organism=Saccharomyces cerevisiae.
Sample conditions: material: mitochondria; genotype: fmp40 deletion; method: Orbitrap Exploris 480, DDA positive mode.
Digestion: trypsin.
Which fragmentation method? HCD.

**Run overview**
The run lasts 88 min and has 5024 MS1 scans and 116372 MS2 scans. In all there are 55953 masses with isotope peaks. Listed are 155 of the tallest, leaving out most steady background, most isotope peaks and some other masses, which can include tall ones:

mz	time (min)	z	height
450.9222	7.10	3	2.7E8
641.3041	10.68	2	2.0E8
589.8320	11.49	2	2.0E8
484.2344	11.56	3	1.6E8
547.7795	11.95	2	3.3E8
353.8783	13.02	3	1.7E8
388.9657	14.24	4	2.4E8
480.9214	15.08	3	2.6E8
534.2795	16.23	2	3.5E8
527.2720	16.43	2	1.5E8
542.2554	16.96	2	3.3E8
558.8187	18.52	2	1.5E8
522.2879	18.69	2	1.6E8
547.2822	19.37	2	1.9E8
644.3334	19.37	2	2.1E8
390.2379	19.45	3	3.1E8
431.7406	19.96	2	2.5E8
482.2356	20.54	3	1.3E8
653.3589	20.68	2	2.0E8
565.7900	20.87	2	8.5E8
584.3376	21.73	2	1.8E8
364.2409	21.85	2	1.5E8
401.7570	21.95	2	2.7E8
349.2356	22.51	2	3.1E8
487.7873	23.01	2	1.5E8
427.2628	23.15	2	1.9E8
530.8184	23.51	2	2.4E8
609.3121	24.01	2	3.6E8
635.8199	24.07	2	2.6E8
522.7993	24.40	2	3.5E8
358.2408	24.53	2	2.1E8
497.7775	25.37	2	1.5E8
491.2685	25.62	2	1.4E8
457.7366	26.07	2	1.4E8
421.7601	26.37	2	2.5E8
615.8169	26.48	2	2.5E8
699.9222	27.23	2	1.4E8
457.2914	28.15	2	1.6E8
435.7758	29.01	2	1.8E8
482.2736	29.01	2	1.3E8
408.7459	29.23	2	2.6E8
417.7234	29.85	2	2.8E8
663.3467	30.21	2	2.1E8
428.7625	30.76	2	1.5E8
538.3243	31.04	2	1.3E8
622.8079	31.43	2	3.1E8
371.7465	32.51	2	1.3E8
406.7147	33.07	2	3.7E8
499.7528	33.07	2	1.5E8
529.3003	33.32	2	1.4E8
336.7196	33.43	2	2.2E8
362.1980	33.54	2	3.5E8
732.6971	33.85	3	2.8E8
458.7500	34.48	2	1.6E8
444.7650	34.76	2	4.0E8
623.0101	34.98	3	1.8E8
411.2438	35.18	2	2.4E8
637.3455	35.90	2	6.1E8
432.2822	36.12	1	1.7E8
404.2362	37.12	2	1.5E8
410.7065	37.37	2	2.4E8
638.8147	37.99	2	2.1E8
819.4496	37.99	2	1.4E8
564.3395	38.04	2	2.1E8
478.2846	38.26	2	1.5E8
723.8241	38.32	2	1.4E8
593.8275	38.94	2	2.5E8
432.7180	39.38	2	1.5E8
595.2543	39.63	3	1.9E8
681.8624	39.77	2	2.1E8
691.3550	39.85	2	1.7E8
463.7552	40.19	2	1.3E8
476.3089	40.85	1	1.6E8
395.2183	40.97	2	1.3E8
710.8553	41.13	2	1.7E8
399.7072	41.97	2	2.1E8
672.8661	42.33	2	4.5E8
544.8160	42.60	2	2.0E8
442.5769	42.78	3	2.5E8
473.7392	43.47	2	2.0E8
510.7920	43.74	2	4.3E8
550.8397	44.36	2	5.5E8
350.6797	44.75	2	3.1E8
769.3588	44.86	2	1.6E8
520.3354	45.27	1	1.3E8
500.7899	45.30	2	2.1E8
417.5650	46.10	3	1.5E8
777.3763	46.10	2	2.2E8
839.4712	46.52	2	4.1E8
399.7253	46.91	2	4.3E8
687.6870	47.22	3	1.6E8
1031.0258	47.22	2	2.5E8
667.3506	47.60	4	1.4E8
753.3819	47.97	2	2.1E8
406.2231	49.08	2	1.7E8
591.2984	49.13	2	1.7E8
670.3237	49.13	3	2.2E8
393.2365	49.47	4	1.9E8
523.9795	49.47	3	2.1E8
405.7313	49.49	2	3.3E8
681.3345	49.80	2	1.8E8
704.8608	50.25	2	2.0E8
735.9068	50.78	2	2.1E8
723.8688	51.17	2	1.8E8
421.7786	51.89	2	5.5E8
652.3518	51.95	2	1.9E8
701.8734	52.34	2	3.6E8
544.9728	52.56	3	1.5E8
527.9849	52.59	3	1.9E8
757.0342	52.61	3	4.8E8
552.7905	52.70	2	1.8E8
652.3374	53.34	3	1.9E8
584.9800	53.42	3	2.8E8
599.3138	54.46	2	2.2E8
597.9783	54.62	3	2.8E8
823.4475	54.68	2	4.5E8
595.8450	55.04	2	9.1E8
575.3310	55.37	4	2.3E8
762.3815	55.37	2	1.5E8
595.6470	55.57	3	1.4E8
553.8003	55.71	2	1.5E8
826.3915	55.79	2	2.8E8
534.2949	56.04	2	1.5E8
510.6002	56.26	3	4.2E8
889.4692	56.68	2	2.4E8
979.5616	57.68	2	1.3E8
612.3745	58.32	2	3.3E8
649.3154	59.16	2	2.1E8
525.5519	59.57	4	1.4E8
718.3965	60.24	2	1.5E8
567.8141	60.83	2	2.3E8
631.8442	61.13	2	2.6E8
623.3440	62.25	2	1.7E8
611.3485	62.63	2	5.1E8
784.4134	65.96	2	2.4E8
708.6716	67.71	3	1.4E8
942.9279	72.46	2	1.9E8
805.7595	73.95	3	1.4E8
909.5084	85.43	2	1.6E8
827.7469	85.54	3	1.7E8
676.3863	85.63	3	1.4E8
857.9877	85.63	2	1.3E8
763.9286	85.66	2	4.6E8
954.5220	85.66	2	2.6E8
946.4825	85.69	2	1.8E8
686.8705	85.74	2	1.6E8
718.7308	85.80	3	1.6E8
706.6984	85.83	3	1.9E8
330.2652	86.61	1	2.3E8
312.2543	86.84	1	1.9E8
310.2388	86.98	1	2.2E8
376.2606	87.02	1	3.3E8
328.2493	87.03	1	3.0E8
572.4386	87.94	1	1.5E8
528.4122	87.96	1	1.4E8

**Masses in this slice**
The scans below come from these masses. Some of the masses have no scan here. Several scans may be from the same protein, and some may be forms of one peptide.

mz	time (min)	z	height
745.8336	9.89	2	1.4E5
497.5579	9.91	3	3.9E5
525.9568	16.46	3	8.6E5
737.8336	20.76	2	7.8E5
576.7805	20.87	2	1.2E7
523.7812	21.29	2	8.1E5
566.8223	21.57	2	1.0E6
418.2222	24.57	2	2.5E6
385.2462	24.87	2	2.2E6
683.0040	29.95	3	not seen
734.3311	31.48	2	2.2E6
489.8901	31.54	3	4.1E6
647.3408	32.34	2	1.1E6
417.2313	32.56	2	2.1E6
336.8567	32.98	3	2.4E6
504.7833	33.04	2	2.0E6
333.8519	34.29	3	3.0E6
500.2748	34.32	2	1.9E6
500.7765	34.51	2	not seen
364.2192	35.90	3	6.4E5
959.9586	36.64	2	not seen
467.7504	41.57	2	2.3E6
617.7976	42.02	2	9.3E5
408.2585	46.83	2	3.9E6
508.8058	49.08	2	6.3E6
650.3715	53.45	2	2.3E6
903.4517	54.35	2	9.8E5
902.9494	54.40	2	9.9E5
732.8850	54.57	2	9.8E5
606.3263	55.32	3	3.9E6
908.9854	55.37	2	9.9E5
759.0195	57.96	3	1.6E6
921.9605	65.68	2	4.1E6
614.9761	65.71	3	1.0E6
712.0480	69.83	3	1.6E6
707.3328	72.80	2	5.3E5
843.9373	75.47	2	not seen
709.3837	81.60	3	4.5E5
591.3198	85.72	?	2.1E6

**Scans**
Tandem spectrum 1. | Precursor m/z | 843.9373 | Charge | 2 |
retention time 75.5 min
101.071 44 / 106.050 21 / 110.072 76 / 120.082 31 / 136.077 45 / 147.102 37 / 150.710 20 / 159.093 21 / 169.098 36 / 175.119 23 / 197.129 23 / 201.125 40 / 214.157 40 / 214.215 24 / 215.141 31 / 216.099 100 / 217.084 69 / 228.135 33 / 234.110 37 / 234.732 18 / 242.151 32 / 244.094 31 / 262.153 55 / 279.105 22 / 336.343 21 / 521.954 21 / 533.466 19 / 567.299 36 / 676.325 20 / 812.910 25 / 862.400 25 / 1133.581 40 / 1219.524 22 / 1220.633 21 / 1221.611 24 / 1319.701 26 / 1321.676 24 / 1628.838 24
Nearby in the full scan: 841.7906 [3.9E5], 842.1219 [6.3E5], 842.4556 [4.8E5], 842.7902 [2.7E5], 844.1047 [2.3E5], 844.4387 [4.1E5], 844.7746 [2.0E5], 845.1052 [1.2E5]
Fragment assignments: a1 at 101.07, y1 at 175.12, a2 at 214.16, b2 at 242.15, y2 at 262.15, y6 at 676.33, y8 at 862.40, y11 at 1219.52
Proposed peptides: {"QILLEDLADIEGN[Deamidated]SR": "low"}
Source protein: MIOREX complex component 1 (MRX1, P40050), if the peptide is right

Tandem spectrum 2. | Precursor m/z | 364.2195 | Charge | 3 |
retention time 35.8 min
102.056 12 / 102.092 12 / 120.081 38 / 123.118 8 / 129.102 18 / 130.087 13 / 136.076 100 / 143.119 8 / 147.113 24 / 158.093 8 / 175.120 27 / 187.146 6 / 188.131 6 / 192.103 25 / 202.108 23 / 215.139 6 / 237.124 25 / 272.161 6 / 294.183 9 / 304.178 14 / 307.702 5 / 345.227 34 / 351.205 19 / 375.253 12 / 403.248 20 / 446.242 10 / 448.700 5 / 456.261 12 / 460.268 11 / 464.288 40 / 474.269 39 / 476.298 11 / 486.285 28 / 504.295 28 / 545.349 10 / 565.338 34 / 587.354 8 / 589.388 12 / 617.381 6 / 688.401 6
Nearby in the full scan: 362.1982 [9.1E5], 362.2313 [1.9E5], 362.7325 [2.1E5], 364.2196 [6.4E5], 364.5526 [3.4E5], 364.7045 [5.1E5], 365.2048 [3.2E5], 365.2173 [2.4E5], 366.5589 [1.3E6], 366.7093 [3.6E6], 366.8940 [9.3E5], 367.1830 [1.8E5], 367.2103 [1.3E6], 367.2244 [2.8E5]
Fragment assignments: immonium E at 102.06, immonium F at 120.08, y1-NH3 at 158.09, y1 at 175.12, y5++ at 294.18, b2 at 304.18, y3 at 345.23, a3 at 375.25, b3 at 403.25, y4-H2O at 456.26, y4 at 474.27, a4 at 476.30, b4-H2O at 486.29, b4 at 504.30, y5 at 587.35, a5 at 589.39, b5 at 617.38, y6 at 688.40
Proposed peptides: {"RFVTLEGIR": "high"}
Source protein: MIOREX complex component 1 (MRX1, P40050)

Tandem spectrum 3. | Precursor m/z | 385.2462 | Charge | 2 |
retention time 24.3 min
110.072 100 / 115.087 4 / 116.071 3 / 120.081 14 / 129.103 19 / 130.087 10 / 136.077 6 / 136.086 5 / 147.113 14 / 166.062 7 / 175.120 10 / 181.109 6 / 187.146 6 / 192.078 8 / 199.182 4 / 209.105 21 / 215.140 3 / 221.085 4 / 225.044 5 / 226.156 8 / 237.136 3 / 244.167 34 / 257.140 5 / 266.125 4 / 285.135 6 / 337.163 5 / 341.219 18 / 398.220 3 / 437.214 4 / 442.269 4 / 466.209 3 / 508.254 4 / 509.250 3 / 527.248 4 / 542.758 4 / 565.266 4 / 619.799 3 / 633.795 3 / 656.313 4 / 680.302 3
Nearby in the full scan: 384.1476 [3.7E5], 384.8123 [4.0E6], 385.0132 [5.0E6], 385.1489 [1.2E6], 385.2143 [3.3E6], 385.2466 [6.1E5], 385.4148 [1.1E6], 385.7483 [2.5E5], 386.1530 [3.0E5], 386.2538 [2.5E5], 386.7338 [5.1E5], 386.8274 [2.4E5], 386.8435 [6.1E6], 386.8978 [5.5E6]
Fragment assignments: y1-H2O at 129.10, y1-NH3 at 130.09, y1 at 147.11, a2 at 187.15, b2 at 215.14, y2-H2O at 226.16, y2 at 244.17, y3 at 341.22, y4 at 442.27
Proposed peptides: {"LTITPPK": "high"}
Source protein: Protoporphyrinogen oxidase (HEM14, P40012)

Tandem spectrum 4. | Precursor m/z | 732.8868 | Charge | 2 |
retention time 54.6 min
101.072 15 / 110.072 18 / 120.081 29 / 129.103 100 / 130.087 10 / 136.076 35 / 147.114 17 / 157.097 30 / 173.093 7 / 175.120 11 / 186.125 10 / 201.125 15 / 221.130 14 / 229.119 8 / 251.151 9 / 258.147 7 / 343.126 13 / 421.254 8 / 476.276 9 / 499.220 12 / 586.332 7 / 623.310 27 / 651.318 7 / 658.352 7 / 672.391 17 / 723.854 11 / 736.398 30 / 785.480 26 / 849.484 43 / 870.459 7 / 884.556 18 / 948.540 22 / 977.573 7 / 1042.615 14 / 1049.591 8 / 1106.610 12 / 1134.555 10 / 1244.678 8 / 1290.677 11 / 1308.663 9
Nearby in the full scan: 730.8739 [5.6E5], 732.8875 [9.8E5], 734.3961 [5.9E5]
Fragment assignments: a2 at 129.10, y1-NH3 at 130.09, y1 at 147.11, b2 at 157.10, int(TV) at 201.13, int(GTV) at 258.15, y4 at 476.28, b6-H2O at 499.22, y5 at 623.31, y6-CH4SO at 672.39, y6 at 736.40, y7-CH4SO at 785.48, y7 at 849.48, y8 at 948.54, y10-CH4SO at 1042.62, y9 at 1049.59, y10 at 1106.61, y12-CH4SO at 1244.68, y12-H2O at 1290.68, y12 at 1308.66
Proposed peptides: {"GVSDGTVLIM[Oxidation]DTLK": "high"}
Source protein: Protoporphyrinogen oxidase (HEM14, P40012)

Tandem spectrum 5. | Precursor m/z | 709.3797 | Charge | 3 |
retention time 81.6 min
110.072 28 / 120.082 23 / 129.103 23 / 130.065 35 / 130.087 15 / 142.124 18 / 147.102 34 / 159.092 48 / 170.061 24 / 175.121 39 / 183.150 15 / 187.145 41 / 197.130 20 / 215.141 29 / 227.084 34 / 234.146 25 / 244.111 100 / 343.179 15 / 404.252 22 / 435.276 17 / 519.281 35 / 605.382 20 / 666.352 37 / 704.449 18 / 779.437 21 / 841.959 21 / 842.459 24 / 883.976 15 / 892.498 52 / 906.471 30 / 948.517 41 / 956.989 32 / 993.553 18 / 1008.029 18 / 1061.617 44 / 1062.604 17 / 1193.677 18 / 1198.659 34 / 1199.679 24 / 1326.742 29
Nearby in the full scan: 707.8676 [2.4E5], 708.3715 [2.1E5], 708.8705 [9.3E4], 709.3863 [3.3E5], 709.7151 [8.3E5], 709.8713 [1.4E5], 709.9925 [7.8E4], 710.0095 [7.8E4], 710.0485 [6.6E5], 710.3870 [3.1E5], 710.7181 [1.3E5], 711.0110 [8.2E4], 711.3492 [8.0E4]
Fragment assignments: immonium H at 110.07, immonium F at 120.08, y1-H2O at 129.10, y1-NH3 at 130.09, immonium W at 159.09, int(IT-CO) at 187.15, int(VP) at 197.13, int(IT) at 215.14, y2 at 234.15, b2 at 244.11, b3 at 343.18, y4 at 404.25, y5 at 519.28, y6 at 666.35, y7 at 779.44, y16-NH3++ at 883.98, y16++ at 892.50, y9 at 993.55, y11 at 1193.68
Proposed peptides: {"WGVPIDQHSITILFN[Deamidated]GLSK": "fairly high"}
Source protein: MIOREX complex component 1 (MRX1, P40050)

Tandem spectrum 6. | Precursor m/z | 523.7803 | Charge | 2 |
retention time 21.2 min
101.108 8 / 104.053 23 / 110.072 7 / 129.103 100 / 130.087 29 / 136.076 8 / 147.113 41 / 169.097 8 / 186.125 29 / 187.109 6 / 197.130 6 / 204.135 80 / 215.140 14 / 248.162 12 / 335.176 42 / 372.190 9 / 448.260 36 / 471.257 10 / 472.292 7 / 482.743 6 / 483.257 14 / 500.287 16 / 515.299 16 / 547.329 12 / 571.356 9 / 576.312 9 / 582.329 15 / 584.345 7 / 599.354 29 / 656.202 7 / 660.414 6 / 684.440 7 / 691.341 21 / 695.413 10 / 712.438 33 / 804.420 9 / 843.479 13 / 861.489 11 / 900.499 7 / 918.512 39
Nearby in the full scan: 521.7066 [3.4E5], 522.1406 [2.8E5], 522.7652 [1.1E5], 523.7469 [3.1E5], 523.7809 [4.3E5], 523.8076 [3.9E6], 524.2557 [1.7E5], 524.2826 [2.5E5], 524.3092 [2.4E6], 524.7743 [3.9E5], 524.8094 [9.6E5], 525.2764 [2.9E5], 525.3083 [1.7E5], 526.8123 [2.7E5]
Fragment assignments: a2 at 215.14, y4 at 448.26, y5 at 576.31, y6 at 691.34, y7 at 804.42
Proposed peptides: {"ELIDQSVSR": "fairly high"}
Source protein: Mitochondrial metal transporter 1 (MMT1, Q03218)
Another precursor seems to contribute: KGSNLVLMGK (2+, m/z 523.81): y1 at 147.11, b2 at 186.13, y2 at 204.14, y3 at 335.18, y5 at 547.33, b6 at 599.35, y6 at 660.41, b7 at 712.44, b8 at 843.48, y8 at 861.49, b9 at 900.50, y9 at 918.51

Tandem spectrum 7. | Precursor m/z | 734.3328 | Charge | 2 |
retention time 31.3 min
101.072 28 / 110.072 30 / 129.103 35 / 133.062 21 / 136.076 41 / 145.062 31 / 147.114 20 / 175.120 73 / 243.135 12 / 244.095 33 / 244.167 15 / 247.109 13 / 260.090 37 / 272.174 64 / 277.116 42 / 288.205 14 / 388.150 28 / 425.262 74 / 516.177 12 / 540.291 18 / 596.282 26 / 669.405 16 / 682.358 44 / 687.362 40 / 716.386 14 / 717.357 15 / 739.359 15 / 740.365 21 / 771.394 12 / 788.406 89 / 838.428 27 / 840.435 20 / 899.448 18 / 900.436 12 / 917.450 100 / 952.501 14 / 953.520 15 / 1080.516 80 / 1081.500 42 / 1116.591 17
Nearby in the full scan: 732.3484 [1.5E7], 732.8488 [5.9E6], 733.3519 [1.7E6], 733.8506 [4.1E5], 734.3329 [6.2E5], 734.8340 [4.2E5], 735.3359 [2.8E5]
Fragment assignments: immonium Q at 101.07, immonium H at 110.07, immonium Y at 136.08, b2 at 145.06, y1 at 175.12, int(DQ) at 244.10, b3 at 260.09, y2 at 288.21, b4 at 388.15, y3 at 425.26, y4 at 540.29, y9-NH3++ at 596.28, y5 at 687.36, y6-NH3 at 771.39, y6 at 788.41, y7-H2O at 899.45, y7-NH3 at 900.44, y7 at 917.45, y8 at 1080.52
Proposed peptides: {"SGDQYETFDHLR": "high"}
Source protein: Protoporphyrinogen oxidase (HEM14, P40012)

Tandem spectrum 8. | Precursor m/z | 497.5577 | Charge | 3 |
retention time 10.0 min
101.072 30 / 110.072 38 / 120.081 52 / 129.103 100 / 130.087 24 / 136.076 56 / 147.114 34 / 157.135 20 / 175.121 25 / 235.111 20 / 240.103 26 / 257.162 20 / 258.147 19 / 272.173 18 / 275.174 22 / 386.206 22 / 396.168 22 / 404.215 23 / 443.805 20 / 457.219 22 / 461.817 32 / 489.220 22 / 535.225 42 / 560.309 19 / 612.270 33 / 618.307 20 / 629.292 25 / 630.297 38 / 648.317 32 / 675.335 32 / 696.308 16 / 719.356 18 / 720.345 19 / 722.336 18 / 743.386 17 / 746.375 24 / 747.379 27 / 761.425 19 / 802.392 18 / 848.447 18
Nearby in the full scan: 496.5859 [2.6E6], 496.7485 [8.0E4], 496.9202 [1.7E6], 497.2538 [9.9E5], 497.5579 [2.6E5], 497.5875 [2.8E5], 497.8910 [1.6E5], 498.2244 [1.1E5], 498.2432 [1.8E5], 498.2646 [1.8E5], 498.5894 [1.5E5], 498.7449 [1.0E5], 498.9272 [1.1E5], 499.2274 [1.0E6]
Fragment assignments: immonium Q at 101.07, immonium H at 110.07, y1 at 175.12, b5-H2O++ at 240.10, b4 at 396.17, y8-NH3++ at 489.22, y4 at 535.23, y5-H2O at 630.30, y5 at 648.32, b7 at 696.31, y7-CH4SO at 802.39
Proposed peptides: {"HGSNTQAM[Oxidation]IDNMR": "fairly high"}
Source protein: Protoporphyrinogen oxidase (HEM14, P40012)

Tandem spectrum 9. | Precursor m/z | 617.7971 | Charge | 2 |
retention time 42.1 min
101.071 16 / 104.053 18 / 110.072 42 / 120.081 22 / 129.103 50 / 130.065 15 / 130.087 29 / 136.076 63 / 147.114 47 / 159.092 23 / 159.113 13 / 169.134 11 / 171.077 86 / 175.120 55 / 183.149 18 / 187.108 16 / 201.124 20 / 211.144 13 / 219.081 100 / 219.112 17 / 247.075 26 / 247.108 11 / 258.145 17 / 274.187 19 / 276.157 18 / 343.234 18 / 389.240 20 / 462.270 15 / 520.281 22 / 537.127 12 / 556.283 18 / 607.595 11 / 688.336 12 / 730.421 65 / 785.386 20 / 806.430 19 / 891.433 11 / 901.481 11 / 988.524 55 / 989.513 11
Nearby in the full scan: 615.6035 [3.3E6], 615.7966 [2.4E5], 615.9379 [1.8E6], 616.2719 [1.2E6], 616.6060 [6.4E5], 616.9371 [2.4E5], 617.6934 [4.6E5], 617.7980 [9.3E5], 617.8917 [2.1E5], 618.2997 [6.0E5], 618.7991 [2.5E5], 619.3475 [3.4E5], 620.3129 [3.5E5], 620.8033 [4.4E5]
Fragment assignments: immonium M at 104.05, y1-H2O at 129.10, y1-NH3 at 130.09, y1 at 147.11, a2 at 219.08, b2 at 247.08, y2-H2O at 258.15, y2 at 276.16, y3 at 389.24, y4 at 520.28, y6 at 730.42, y8 at 901.48, y9 at 988.52
Proposed peptides: {"DMSGNPIMLEK": "high"}
Source protein: Protoporphyrinogen oxidase (HEM14, P40012)

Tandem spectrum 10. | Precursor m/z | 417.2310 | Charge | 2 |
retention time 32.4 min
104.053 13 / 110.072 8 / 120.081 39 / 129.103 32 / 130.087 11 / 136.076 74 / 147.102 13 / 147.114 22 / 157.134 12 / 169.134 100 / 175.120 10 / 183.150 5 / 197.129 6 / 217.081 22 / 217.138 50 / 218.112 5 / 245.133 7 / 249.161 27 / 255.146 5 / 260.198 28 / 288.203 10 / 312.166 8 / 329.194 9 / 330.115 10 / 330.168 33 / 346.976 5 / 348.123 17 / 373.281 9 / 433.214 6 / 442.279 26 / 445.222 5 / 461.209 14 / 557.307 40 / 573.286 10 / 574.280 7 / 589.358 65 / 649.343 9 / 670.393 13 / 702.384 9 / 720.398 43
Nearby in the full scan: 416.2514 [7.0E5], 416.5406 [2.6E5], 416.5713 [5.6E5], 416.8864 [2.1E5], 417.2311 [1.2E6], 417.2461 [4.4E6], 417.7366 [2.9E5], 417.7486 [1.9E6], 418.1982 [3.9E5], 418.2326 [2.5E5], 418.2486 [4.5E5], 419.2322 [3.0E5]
Fragment assignments: immonium Y at 136.08, y1 at 175.12, a2 at 249.16, y2-NH3 at 255.15, y3-NH3 at 312.17, y3 at 329.19, y4 at 442.28, y5 at 557.31, y6 at 670.39
Proposed peptides: {"YLDIGPR": "high"}
Source protein: MIOREX complex component 10 (MRX10, Q05648)
Another precursor seems to contribute: LMSEIIK (2+, m/z 417.25): y1 at 147.11, b2 at 245.13, y2 at 260.20, y3 at 373.28, b4 at 461.21, y5 at 589.36, y6 at 720.40

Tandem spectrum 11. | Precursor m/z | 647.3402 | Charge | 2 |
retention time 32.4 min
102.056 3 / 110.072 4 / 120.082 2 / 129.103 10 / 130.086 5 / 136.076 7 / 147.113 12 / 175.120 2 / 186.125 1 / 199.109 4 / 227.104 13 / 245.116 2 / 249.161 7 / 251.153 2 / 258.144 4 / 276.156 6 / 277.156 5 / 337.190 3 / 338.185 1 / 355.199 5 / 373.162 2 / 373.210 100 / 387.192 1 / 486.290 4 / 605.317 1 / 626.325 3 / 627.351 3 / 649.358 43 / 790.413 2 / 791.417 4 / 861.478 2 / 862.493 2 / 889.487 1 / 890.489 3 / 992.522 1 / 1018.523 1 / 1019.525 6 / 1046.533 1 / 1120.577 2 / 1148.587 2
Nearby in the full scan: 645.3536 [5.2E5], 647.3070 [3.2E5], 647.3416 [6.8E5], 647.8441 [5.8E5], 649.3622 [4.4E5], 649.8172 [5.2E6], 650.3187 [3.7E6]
Fragment assignments: immonium E at 102.06, y1-H2O at 129.10, y1-NH3 at 130.09, immonium Y at 136.08, y1 at 147.11, y2-H2O at 258.14, y2 at 276.16, y3-H2O at 387.19, b5 at 627.35, b6 at 790.41, b7 at 889.49, b8 at 1018.52
Proposed peptides: {"RLDIEYVEEK": "high"}
Source protein: Mitochondrial metal transporter 1 (MMT1, Q03218)

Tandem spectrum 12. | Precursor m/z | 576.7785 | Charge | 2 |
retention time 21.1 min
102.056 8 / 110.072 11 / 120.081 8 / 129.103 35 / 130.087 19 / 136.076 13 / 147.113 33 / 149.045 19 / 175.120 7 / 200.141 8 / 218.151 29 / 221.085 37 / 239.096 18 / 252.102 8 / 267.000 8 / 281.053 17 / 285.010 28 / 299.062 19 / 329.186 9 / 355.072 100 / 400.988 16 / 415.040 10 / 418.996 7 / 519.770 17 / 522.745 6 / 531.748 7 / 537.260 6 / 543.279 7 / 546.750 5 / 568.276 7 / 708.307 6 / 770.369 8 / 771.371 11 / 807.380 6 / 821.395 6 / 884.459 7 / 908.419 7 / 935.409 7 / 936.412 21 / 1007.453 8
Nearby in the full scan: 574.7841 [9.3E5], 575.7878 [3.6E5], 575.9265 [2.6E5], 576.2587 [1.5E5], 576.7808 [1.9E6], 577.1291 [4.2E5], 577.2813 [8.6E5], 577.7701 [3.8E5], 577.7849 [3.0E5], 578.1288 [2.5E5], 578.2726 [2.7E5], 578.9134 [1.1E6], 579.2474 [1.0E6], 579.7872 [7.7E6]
Fragment assignments: y1-H2O at 129.10, y1-NH3 at 130.09, y1 at 147.11, y2-H2O at 200.14, y2 at 218.15, parent-NH3++ at 568.28, b10 at 935.41
Proposed peptides: {"KSSASSNSADAK": "low"}
Source protein: ATPase family gene 2 protein (AFG2, P32794), if the peptide is right

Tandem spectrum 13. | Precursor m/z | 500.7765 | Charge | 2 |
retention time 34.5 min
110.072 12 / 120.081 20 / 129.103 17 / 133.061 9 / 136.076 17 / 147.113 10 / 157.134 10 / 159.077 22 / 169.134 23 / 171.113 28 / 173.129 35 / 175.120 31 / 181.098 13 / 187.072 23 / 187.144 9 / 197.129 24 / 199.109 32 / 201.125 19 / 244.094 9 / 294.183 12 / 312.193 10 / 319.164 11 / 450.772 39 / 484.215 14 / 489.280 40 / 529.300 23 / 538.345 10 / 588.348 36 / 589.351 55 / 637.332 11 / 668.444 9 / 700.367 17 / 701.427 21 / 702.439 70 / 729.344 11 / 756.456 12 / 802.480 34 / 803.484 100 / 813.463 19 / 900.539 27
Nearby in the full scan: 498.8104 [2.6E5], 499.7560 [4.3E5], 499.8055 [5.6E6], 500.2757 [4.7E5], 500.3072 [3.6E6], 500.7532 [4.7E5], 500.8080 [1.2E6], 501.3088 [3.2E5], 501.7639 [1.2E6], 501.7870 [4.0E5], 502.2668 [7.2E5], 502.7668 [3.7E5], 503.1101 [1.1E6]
Fragment assignments: -
Proposed peptides: no confident match

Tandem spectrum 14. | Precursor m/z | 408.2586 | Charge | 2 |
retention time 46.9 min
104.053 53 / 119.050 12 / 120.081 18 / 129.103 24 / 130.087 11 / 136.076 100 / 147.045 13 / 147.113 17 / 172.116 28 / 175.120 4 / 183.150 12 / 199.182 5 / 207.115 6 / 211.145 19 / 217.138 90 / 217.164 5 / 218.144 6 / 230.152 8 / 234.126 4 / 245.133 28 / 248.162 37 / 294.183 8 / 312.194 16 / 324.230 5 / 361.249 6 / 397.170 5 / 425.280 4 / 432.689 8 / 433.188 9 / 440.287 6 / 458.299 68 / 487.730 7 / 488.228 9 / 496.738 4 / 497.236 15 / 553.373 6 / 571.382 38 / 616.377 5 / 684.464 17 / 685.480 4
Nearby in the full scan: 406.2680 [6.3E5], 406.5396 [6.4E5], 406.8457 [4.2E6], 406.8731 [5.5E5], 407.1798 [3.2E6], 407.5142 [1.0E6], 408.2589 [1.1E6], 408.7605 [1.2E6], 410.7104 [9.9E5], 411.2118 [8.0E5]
Fragment assignments: immonium M at 104.05, y1-H2O at 129.10, y1-NH3 at 130.09, y1 at 147.11, int(LP-CO) at 183.15, int(LP) at 211.15, a2 at 217.14, a2 iso1 at 218.14, y2-H2O at 230.15, b2 at 245.13, y2 at 248.16, int(PLT-H2O) at 294.18, int(PLT) at 312.19, int(LLP) at 324.23, y3 at 361.25, int(LPLT) at 425.28, y4-H2O at 440.29, y4 at 458.30, y5-H2O at 553.37, y5 at 571.38, y6 at 684.46
Proposed peptides: {"MLLPLTK": "high"}
Source protein: Protoporphyrinogen oxidase (HEM14, P40012)

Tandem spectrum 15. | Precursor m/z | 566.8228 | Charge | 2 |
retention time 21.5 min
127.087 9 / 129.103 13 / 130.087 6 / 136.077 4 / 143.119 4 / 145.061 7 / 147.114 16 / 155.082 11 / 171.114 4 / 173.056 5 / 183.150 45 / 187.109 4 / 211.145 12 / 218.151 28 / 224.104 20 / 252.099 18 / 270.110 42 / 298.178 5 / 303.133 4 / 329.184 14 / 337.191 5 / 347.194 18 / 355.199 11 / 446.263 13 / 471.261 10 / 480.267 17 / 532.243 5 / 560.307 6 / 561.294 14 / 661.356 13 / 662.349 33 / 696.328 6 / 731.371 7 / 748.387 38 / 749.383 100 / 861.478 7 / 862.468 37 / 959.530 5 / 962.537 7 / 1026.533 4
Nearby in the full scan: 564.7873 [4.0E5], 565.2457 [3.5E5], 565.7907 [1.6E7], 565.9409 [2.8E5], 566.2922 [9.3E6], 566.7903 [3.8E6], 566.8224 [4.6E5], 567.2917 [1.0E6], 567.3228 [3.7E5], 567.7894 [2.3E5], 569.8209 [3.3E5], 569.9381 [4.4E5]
Fragment assignments: a2 at 143.12, b2 at 171.11, y9 at 962.54
Proposed peptides: {"VASSAQISITR": "low", "GLTGQTNVKSK": "very low"}
More than one peptide fits the precursor and some of the fragments.
Source protein: MIOREX complex component 1 (MRX1, P40050), if the peptide is right
Another precursor seems to contribute: DGPLSTNVEAK (2+, m/z 565.79): y1 at 147.11, b2 at 173.06, y2 at 218.15, b3 at 270.11, y3 at 347.19, y4 at 446.26, y5 at 560.31, y6 at 661.36, y7 at 748.39

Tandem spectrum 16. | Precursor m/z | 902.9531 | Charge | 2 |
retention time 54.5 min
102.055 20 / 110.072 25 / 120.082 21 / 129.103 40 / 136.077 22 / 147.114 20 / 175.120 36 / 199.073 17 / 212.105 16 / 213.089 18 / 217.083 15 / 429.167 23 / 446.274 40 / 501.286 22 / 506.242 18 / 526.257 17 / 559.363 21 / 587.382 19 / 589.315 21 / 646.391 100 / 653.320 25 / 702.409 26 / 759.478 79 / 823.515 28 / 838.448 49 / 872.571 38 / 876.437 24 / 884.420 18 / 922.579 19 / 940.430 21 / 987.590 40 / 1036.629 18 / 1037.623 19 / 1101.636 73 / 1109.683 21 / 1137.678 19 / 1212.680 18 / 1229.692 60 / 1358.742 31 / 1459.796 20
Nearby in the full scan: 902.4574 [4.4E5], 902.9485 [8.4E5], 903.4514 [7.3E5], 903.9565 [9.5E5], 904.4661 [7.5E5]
Fragment assignments: a1 at 102.06, y1 at 175.12, b2-H2O at 199.07, b2 at 217.08, b4-H2O at 429.17, y4 at 446.27, y5 at 559.36, y6 at 646.39, y7 at 759.48, y8 at 872.57, y9 at 987.59, y10 at 1101.64, y11-NH3 at 1212.68, y11 at 1229.69, y12 at 1358.74, y13 at 1459.80
Proposed peptides: {"ESETEQNDIISLGTIR": "high"}
Source protein: Mitochondrial metal transporter 1 (MMT1, Q03218)

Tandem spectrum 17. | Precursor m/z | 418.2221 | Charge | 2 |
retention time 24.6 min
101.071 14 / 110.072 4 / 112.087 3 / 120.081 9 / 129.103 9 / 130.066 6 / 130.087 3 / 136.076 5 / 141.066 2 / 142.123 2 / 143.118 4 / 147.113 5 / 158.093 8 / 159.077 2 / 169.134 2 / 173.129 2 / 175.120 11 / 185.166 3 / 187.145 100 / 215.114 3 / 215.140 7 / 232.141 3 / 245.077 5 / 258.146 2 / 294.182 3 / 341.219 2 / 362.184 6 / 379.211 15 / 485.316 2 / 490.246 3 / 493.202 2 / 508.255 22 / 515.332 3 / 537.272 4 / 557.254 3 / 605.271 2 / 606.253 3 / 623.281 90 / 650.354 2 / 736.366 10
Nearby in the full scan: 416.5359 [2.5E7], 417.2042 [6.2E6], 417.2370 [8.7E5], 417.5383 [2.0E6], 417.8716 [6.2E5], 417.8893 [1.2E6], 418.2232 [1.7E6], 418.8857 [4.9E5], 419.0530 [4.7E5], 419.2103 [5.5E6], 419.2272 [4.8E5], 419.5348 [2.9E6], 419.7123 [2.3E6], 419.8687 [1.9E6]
Fragment assignments: immonium F at 120.08, y1-H2O at 129.10, y1-NH3 at 130.09, y1 at 147.11, a2 at 158.09, y2 at 294.18, y4 at 537.27, y5 at 650.35
Proposed peptides: {"NALNEFK": "fairly high"}
Source protein: Protoporphyrinogen oxidase (HEM14, P40012)
Another precursor seems to contribute: TLDEFGR (2+, m/z 419.21): y1 at 175.12, b2 at 215.14, y2 at 232.14, y3 at 379.21, y4 at 508.26, y5 at 623.28, y6 at 736.37

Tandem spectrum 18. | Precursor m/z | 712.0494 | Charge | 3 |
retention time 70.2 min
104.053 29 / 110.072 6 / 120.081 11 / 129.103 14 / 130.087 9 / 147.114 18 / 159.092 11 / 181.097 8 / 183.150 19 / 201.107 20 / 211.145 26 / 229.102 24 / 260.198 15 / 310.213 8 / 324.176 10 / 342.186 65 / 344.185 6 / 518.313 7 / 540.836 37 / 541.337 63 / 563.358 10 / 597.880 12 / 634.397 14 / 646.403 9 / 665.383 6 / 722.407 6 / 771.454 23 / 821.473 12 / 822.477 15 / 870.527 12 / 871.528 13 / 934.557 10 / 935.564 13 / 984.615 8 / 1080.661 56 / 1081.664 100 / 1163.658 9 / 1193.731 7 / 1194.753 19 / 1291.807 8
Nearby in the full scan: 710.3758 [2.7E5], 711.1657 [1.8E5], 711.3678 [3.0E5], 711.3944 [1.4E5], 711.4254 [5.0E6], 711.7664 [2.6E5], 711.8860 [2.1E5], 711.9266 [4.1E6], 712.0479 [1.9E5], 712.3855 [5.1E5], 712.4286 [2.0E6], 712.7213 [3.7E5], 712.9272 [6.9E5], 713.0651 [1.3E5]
Fragment assignments: immonium H at 110.07, immonium F at 120.08, immonium W at 159.09, b7-H2O at 722.41
Proposed peptides: {"WGNILGVNEFEIVTHHLR": "low", "ITNSKLAVNSEFYKM[Oxidation]MIK via the M+1 peak": "very low"}
More than one peptide fits the precursor and some of the fragments.
Source protein: Mitochondrial metal transporter 1 (MMT1, Q03218), if the peptide is right

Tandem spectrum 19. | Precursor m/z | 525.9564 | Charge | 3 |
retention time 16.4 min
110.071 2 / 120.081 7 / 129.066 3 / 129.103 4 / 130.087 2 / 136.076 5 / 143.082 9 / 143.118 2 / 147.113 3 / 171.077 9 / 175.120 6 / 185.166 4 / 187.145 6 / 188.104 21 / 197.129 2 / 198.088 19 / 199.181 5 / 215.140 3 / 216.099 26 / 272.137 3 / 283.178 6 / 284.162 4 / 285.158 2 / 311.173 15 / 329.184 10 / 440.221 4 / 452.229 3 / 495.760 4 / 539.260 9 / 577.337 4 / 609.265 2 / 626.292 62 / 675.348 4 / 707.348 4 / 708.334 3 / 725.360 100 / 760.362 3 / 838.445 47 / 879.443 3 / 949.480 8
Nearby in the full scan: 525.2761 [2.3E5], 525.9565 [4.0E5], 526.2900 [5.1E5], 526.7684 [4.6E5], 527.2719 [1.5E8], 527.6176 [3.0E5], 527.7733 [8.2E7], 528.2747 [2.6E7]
Fragment assignments: y1-H2O at 129.10, y1-NH3 at 130.09, immonium Y at 136.08, y1 at 147.11, a2 at 199.18, y5 at 577.34, y12++ at 675.35, b7-H2O at 725.36
Proposed peptides: {"LISNNNSQKPYGLK": "low"}
Source protein: Mitochondrial metal transporter 1 (MMT1, Q03218), if the peptide is right

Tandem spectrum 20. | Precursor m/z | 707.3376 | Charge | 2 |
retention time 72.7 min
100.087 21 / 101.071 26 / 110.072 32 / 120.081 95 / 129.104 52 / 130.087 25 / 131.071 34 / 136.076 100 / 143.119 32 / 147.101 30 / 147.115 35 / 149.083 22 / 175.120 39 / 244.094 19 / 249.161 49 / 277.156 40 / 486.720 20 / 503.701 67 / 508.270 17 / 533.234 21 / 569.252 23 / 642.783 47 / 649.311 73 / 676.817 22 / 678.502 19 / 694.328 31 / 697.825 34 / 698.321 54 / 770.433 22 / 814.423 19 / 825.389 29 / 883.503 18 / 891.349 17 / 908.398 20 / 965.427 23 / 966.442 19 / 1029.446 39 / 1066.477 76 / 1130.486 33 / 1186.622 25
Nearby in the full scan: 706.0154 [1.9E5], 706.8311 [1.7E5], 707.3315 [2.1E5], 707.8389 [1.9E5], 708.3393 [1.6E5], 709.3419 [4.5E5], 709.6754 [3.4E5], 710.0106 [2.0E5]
Fragment assignments: immonium F at 120.08, a2 at 143.12, y1 at 175.12, y3 at 508.27, y5 at 694.33, parent-H2O++ at 698.32, y6 at 825.39, y8 at 1029.45, y9-CH4SO at 1066.48, y9 at 1130.49
Proposed peptides: {"GLITGM[Oxidation]MGEWFR": "medium", "GLITGMM[Oxidation]GEWFR": "very low"}
The fragments leave the site open.
Source protein: Protoporphyrinogen oxidase (HEM14, P40012)

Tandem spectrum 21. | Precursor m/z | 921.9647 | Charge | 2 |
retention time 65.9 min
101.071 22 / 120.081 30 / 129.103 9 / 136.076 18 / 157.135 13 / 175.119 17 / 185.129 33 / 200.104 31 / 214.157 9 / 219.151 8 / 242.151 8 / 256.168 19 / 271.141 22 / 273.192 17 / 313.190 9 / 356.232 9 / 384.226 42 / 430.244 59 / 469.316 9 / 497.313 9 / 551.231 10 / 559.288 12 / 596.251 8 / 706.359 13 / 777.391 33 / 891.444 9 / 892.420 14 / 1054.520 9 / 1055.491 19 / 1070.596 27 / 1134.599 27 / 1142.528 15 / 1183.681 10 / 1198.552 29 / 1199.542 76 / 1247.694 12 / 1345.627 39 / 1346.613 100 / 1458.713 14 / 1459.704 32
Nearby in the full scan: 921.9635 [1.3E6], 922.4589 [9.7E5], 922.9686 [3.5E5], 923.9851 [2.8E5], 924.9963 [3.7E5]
Fragment assignments: immonium Q at 101.07, immonium F at 120.08, immonium Y at 136.08, a2 at 157.14, y1 at 175.12, b2 at 185.13, int(AQ) at 200.10, int(QI-CO) at 214.16, int(QI) at 242.15, b3 at 256.17, int(AAQ) at 271.14, int(AQI) at 313.19, a4 at 356.23, b4 at 384.23, y4 at 430.24, a5 at 469.32, b5 at 497.31, y5 at 559.29, y6 at 706.36, y7 at 777.39, y8 at 891.44, y11 at 1198.55, y12 at 1345.63, y13 at 1458.71
Proposed peptides: {"LAAQIFGSYNAFEPASR via the M+1 peak": "fairly high"}
Source protein: Cytochrome b-c1 complex subunit 1, mitochondrial (COR1, P07256)

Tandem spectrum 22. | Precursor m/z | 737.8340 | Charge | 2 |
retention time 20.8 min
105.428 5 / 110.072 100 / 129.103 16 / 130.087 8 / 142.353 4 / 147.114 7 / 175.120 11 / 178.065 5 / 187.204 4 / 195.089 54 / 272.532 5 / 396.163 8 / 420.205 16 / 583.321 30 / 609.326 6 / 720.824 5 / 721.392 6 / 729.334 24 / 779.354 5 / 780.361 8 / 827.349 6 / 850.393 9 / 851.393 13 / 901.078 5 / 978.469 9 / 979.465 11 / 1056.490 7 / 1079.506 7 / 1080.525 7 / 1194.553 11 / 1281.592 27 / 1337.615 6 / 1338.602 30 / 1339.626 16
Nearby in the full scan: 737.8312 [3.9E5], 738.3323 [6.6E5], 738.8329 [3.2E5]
Fragment assignments: immonium H at 110.07, y1 at 175.12, b2 at 195.09, b4 at 396.16, y3 at 420.21, parent-NH3++ at 729.33, y6 at 779.35, b8 at 827.35, y7 at 850.39, y8 at 978.47, y8 iso1 at 979.47, y9 at 1079.51, y12 at 1337.62
Proposed peptides: {"HGSNTQAMIDNMR": "high"}
Source protein: Protoporphyrinogen oxidase (HEM14, P40012)

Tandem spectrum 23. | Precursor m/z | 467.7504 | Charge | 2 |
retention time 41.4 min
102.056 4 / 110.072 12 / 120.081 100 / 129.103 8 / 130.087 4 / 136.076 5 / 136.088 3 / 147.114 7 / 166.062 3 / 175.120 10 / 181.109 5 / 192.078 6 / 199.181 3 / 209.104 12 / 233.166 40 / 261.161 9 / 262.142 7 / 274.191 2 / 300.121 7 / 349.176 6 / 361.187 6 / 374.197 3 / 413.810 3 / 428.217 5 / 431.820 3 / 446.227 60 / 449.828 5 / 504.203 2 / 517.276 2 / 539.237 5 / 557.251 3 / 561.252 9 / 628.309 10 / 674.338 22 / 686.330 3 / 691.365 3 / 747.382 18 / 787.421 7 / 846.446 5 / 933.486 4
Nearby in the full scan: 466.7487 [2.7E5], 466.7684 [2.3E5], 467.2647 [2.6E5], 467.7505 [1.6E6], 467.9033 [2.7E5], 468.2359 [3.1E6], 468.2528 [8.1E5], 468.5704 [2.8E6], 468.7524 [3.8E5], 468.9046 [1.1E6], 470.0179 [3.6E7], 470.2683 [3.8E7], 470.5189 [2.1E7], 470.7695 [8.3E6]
Fragment assignments: immonium F at 120.08, y1-H2O at 129.10, y1-NH3 at 130.09, y1 at 147.11, a2 at 233.17, b2 at 261.16, y2 at 262.14, int(DPS) at 300.12, y3 at 349.18, y4-H2O at 428.22, y4 at 446.23, y5 at 561.25, y6 at 674.34, y7 at 787.42
Proposed peptides: {"FLLDPSDK": "high"}
Source protein: Protoporphyrinogen oxidase (HEM14, P40012)

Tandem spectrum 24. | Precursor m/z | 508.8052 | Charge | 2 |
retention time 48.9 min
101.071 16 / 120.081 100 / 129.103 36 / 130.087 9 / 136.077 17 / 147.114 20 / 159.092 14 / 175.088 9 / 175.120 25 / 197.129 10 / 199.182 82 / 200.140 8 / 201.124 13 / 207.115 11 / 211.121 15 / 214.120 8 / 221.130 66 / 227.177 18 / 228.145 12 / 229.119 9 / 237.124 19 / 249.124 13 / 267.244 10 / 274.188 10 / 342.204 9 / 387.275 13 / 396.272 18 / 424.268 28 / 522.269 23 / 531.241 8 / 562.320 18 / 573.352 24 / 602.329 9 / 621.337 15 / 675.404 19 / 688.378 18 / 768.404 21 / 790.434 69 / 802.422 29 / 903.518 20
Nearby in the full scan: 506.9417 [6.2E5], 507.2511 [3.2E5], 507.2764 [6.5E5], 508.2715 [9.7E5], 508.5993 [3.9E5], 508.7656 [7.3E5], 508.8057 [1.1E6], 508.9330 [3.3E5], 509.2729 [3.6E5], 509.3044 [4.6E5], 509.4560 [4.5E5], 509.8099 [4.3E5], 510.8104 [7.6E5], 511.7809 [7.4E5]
Fragment assignments: y1-H2O at 129.10, y1-NH3 at 130.09, y1 at 147.11, a2 at 199.18, b2 at 227.18, b3 at 342.20, y5 at 562.32, y6 at 675.40, y7 at 790.43, y8 at 903.52
Proposed peptides: {"LLDLSNTLK": "high"}
Source protein: Protoporphyrinogen oxidase (HEM14, P40012)

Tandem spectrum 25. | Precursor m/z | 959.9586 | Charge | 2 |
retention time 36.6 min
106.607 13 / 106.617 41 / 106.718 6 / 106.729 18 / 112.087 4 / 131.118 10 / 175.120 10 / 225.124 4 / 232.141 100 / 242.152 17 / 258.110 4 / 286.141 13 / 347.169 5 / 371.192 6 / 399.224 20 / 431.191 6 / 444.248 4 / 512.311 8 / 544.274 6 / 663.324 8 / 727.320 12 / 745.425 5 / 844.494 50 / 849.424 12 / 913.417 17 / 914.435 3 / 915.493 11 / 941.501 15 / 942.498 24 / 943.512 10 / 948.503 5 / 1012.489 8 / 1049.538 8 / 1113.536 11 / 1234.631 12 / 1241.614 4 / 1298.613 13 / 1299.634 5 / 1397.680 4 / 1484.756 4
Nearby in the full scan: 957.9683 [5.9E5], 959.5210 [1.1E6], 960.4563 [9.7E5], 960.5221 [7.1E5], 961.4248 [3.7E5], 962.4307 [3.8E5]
Fragment assignments: immonium R-NH3 at 112.09, y1 at 175.12, b2-NH3 at 225.12, b2 at 242.15, b3 at 371.19, y7-CH4SO at 663.32, y7 at 727.32, y9-CH4SO at 849.42, y9 at 913.42, y10 at 1012.49, y11-CH4SO at 1049.54, y11 at 1113.54, y12 at 1241.61, y13 at 1298.61, y14-CH4SO at 1397.68
Proposed peptides: {"LQESYGQTVSVGGM[Oxidation]GFSR": "high"}
Source protein: Protoporphyrinogen oxidase (HEM14, P40012)

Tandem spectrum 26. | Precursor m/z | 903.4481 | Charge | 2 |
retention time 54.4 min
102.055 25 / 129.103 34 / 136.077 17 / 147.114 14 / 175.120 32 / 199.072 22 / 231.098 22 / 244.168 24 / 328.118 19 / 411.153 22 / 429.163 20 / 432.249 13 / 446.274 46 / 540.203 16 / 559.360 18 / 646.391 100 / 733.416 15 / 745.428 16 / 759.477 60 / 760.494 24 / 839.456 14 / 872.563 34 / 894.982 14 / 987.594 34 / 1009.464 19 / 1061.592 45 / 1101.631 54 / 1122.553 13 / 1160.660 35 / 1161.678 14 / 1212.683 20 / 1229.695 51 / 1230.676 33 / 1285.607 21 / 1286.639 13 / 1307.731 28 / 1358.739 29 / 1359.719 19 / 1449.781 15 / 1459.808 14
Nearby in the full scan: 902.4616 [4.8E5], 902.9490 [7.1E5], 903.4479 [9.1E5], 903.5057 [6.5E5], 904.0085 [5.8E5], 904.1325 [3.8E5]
Fragment assignments: a1 at 102.06, y1 at 175.12, b2-H2O at 199.07, int(ET) at 231.10, b3-H2O at 328.12, b4-H2O at 429.16, y4 at 446.27, y5 at 559.36, y6 at 646.39, y7 at 759.48, y8 at 872.56, y9 at 987.59, y10 at 1101.63, y11-NH3 at 1212.68, y11 at 1229.70, y12 at 1358.74
Proposed peptides: {"ESETEQNDIISLGTIR via the M+1 peak": "medium", "ESETEQ[Deamidated]NDIISLGTIR": "very low"}
A deamidated peptide is hard to tell from a heavier isotope of the unmodified one.
Source protein: Mitochondrial metal transporter 1 (MMT1, Q03218)

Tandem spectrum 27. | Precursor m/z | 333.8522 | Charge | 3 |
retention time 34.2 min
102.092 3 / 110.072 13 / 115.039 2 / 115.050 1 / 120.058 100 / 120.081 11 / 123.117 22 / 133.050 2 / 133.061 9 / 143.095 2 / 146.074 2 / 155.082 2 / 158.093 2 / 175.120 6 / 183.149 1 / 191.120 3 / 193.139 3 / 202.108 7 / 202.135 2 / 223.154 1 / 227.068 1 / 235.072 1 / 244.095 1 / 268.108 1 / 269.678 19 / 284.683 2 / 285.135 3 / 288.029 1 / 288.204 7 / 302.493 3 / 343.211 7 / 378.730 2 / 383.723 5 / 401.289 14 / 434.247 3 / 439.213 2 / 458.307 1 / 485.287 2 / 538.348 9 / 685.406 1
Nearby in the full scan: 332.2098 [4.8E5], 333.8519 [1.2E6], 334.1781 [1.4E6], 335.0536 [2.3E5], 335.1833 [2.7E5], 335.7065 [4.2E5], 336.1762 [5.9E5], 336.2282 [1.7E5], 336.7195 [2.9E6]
Fragment assignments: immonium H at 110.07, immonium F at 120.08, y1-NH3 at 158.09, y1 at 175.12, b2-NH3 at 227.07, b2 at 244.10, y4++ at 269.68, y2 at 288.20, y5++ at 343.21, y6++ at 378.73, y3 at 401.29, y7-NH3++ at 434.25, y4 at 538.35
Proposed peptides: {"DQAFHILR": "high"}
Source protein: MIOREX complex component 1 (MRX1, P40050)

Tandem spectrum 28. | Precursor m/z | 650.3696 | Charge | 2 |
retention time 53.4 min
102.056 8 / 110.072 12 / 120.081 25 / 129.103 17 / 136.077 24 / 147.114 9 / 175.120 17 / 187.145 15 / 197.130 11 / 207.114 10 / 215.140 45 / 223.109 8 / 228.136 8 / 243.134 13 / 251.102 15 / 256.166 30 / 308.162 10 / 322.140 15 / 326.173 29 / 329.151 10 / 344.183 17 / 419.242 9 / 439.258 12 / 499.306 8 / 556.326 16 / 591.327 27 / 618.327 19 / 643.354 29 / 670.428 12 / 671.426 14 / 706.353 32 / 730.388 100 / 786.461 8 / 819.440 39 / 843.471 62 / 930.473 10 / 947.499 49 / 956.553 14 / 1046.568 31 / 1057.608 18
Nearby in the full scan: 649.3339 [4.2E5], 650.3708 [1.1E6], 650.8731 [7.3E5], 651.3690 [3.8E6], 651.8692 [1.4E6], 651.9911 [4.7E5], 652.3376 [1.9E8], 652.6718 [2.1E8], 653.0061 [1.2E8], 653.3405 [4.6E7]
Fragment assignments: a1 at 102.06, y1 at 175.12, a2 at 215.14, int(NL) at 228.14, b2 at 243.13, b3-H2O at 326.17, b3 at 344.18, b4-H2O at 439.26, y4 at 499.31, y5 at 556.33, y6 at 643.35, y7 at 730.39, y8 at 843.47, y9 at 956.55, y10 at 1057.61
Proposed peptides: {"ELTLLSSGPNLR": "high"}
Source protein: Mitochondrial metal transporter 1 (MMT1, Q03218)

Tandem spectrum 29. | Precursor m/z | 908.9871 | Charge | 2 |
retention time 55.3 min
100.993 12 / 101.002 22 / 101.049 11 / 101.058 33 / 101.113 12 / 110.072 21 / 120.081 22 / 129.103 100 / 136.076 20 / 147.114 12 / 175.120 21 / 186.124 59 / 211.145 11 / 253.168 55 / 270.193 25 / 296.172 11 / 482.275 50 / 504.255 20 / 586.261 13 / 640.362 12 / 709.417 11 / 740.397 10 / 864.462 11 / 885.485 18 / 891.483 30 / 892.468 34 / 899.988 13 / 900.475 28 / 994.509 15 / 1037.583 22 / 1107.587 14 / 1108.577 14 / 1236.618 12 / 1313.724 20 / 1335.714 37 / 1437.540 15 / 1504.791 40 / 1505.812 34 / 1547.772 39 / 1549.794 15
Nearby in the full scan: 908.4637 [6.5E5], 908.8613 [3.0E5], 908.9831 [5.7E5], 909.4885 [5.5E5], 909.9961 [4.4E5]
Fragment assignments: immonium F at 120.08, y1 at 175.12, b2-NH3 at 253.17, b2 at 270.19, b4 at 482.28, y4 at 504.26, parent-H2O++ at 899.99, parent-NH3++ at 900.48, y8 at 994.51, b9 at 1037.58, y9 at 1107.59, y10 at 1236.62, b11 at 1313.72, y11 at 1335.71, y13 at 1547.77
Proposed peptides: {"LRPDVEITLFESQNR": "high"}
Source protein: Protoporphyrinogen oxidase (HEM14, P40012)

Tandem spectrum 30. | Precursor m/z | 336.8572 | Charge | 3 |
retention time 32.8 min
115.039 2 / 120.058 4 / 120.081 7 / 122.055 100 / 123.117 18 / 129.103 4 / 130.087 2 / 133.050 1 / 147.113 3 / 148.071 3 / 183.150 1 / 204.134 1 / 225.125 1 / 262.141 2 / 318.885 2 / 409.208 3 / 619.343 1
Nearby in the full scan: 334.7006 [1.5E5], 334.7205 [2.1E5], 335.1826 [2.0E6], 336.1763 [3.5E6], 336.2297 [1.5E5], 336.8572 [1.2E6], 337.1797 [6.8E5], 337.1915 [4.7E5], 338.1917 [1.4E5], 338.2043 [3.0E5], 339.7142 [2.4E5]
Fragment assignments: immonium F at 120.08, y1-H2O at 129.10, y1-NH3 at 130.09, y1 at 147.11, y2 at 262.14, y3 at 409.21, y5 at 619.34
Proposed peptides: {"NFKPLFDK": "fairly high"}
Source protein: Protoporphyrinogen oxidase (HEM14, P40012)

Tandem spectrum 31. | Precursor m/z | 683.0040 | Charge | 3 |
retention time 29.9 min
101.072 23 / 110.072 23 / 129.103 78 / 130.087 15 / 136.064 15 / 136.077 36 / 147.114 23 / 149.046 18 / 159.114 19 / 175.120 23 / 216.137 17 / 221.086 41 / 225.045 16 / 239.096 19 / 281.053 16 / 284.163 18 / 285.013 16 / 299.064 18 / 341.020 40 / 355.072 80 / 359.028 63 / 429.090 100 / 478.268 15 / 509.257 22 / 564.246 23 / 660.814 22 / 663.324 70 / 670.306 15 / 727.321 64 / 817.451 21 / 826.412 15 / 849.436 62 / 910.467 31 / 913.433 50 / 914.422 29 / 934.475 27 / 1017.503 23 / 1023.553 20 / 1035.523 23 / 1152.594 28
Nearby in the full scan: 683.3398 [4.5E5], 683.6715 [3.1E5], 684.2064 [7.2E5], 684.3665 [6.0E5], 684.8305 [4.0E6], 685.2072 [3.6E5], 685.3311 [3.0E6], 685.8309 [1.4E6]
Compared with scan 25, this peptide measures about 128.09 Da heavier. Recurring here: that scan's y1, y7 and y9.
Fragment assignments: immonium Q at 101.07, immonium Y at 136.08, y1 at 175.12, b9-H2O++ at 509.26, y7-CH4SO at 663.32, y6 at 670.31, y7 at 727.32, y9-CH4SO at 849.44, y9 at 913.43, b8 at 934.48, b9-H2O at 1017.50, b9 at 1035.52
Proposed peptides: {"KLQESYGQTVSVGGM[Oxidation]GFSR": "fairly high"}
Source protein: Protoporphyrinogen oxidase (HEM14, P40012)

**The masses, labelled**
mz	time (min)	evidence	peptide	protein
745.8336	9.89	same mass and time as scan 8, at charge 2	HGSNTQAM[Oxidation]IDNMR	HEM14
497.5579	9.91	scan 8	HGSNTQAM[Oxidation]IDNMR	HEM14
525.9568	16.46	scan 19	LISNNNSQKPYGLK (uncertain)	MMT1, if the peptide is right
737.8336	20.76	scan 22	HGSNTQAMIDNMR	HEM14
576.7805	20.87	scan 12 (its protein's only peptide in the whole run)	KSSASSNSADAK (uncertain)	AFG2, if the peptide is right (rests on one peptide)
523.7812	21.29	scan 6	ELIDQSVSR	MMT1
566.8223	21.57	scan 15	VASSAQISITR (only a guess)	MRX1, if the peptide is right
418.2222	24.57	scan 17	NALNEFK	HEM14
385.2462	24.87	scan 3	LTITPPK	HEM14
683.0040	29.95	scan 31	KLQESYGQTVSVGGM[Oxidation]GFSR	HEM14
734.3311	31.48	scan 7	SGDQYETFDHLR	HEM14
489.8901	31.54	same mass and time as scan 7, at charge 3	SGDQYETFDHLR	HEM14
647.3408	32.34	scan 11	RLDIEYVEEK	MMT1
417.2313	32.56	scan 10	YLDIGPR	MRX10
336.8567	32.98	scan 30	NFKPLFDK	HEM14
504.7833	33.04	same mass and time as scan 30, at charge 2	NFKPLFDK	HEM14
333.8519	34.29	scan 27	DQAFHILR	MRX1
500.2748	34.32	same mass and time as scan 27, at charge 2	DQAFHILR	MRX1
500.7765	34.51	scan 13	unknown	-
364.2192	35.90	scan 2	RFVTLEGIR	MRX1
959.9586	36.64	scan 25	LQESYGQTVSVGGM[Oxidation]GFSR	HEM14
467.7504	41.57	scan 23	FLLDPSDK	HEM14
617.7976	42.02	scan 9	DMSGNPIMLEK	HEM14
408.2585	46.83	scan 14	MLLPLTK	HEM14
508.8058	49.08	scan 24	LLDLSNTLK	HEM14
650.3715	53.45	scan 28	ELTLLSSGPNLR	MMT1
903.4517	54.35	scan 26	ESETEQNDIISLGTIR via the M+1 peak (uncertain)	MMT1
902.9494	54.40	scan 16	ESETEQNDIISLGTIR	MMT1
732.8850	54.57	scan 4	GVSDGTVLIM[Oxidation]DTLK	HEM14
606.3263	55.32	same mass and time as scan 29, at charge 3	LRPDVEITLFESQNR	HEM14
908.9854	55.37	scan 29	LRPDVEITLFESQNR	HEM14
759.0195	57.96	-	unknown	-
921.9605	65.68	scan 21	LAAQIFGSYNAFEPASR via the M+1 peak	COR1
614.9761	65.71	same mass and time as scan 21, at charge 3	LAAQIFGSYNAFEPASR via the M+1 peak	COR1
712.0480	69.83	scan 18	WGNILGVNEFEIVTHHLR (uncertain)	MMT1, if the peptide is right
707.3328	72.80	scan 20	GLITGM[Oxidation]MGEWFR (site uncertain)	HEM14
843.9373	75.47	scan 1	QILLEDLADIEGN[Deamidated]SR (only a guess)	MRX1, if the peptide is right
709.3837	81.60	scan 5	WGVPIDQHSITILFN[Deamidated]GLSK	MRX1
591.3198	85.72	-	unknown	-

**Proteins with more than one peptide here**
- Scans 2, 5 and 27: 3 peptides of MIOREX complex component 1 (MRX1, P40050). These scans cover residues 111-118, 228-246 and 594-602 of its 688 residues. Scans 1 and 15 may belong here too.
- Scans 3, 4, 7, 8, 9, 14, 17, 20, 22, 23, 24, 25, 29, 30 and 31: 14 peptides of Protoporphyrinogen oxidase (HEM14, P40012). These scans cover residues 1-7, 33-47, 59-69, 76-89, 110-117, 139-150, 211-223, 256-264, 284-290, 319-337, 407-414 and 501-519 of its 539 residues.
- Scans 6, 11, 16, 26 and 28: 4 peptides of Mitochondrial metal transporter 1 (MMT1, Q03218). These scans cover residues 95-110, 379-387, 420-431 and 472-481 of its 510 residues. Scans 18 and 19 may belong here too.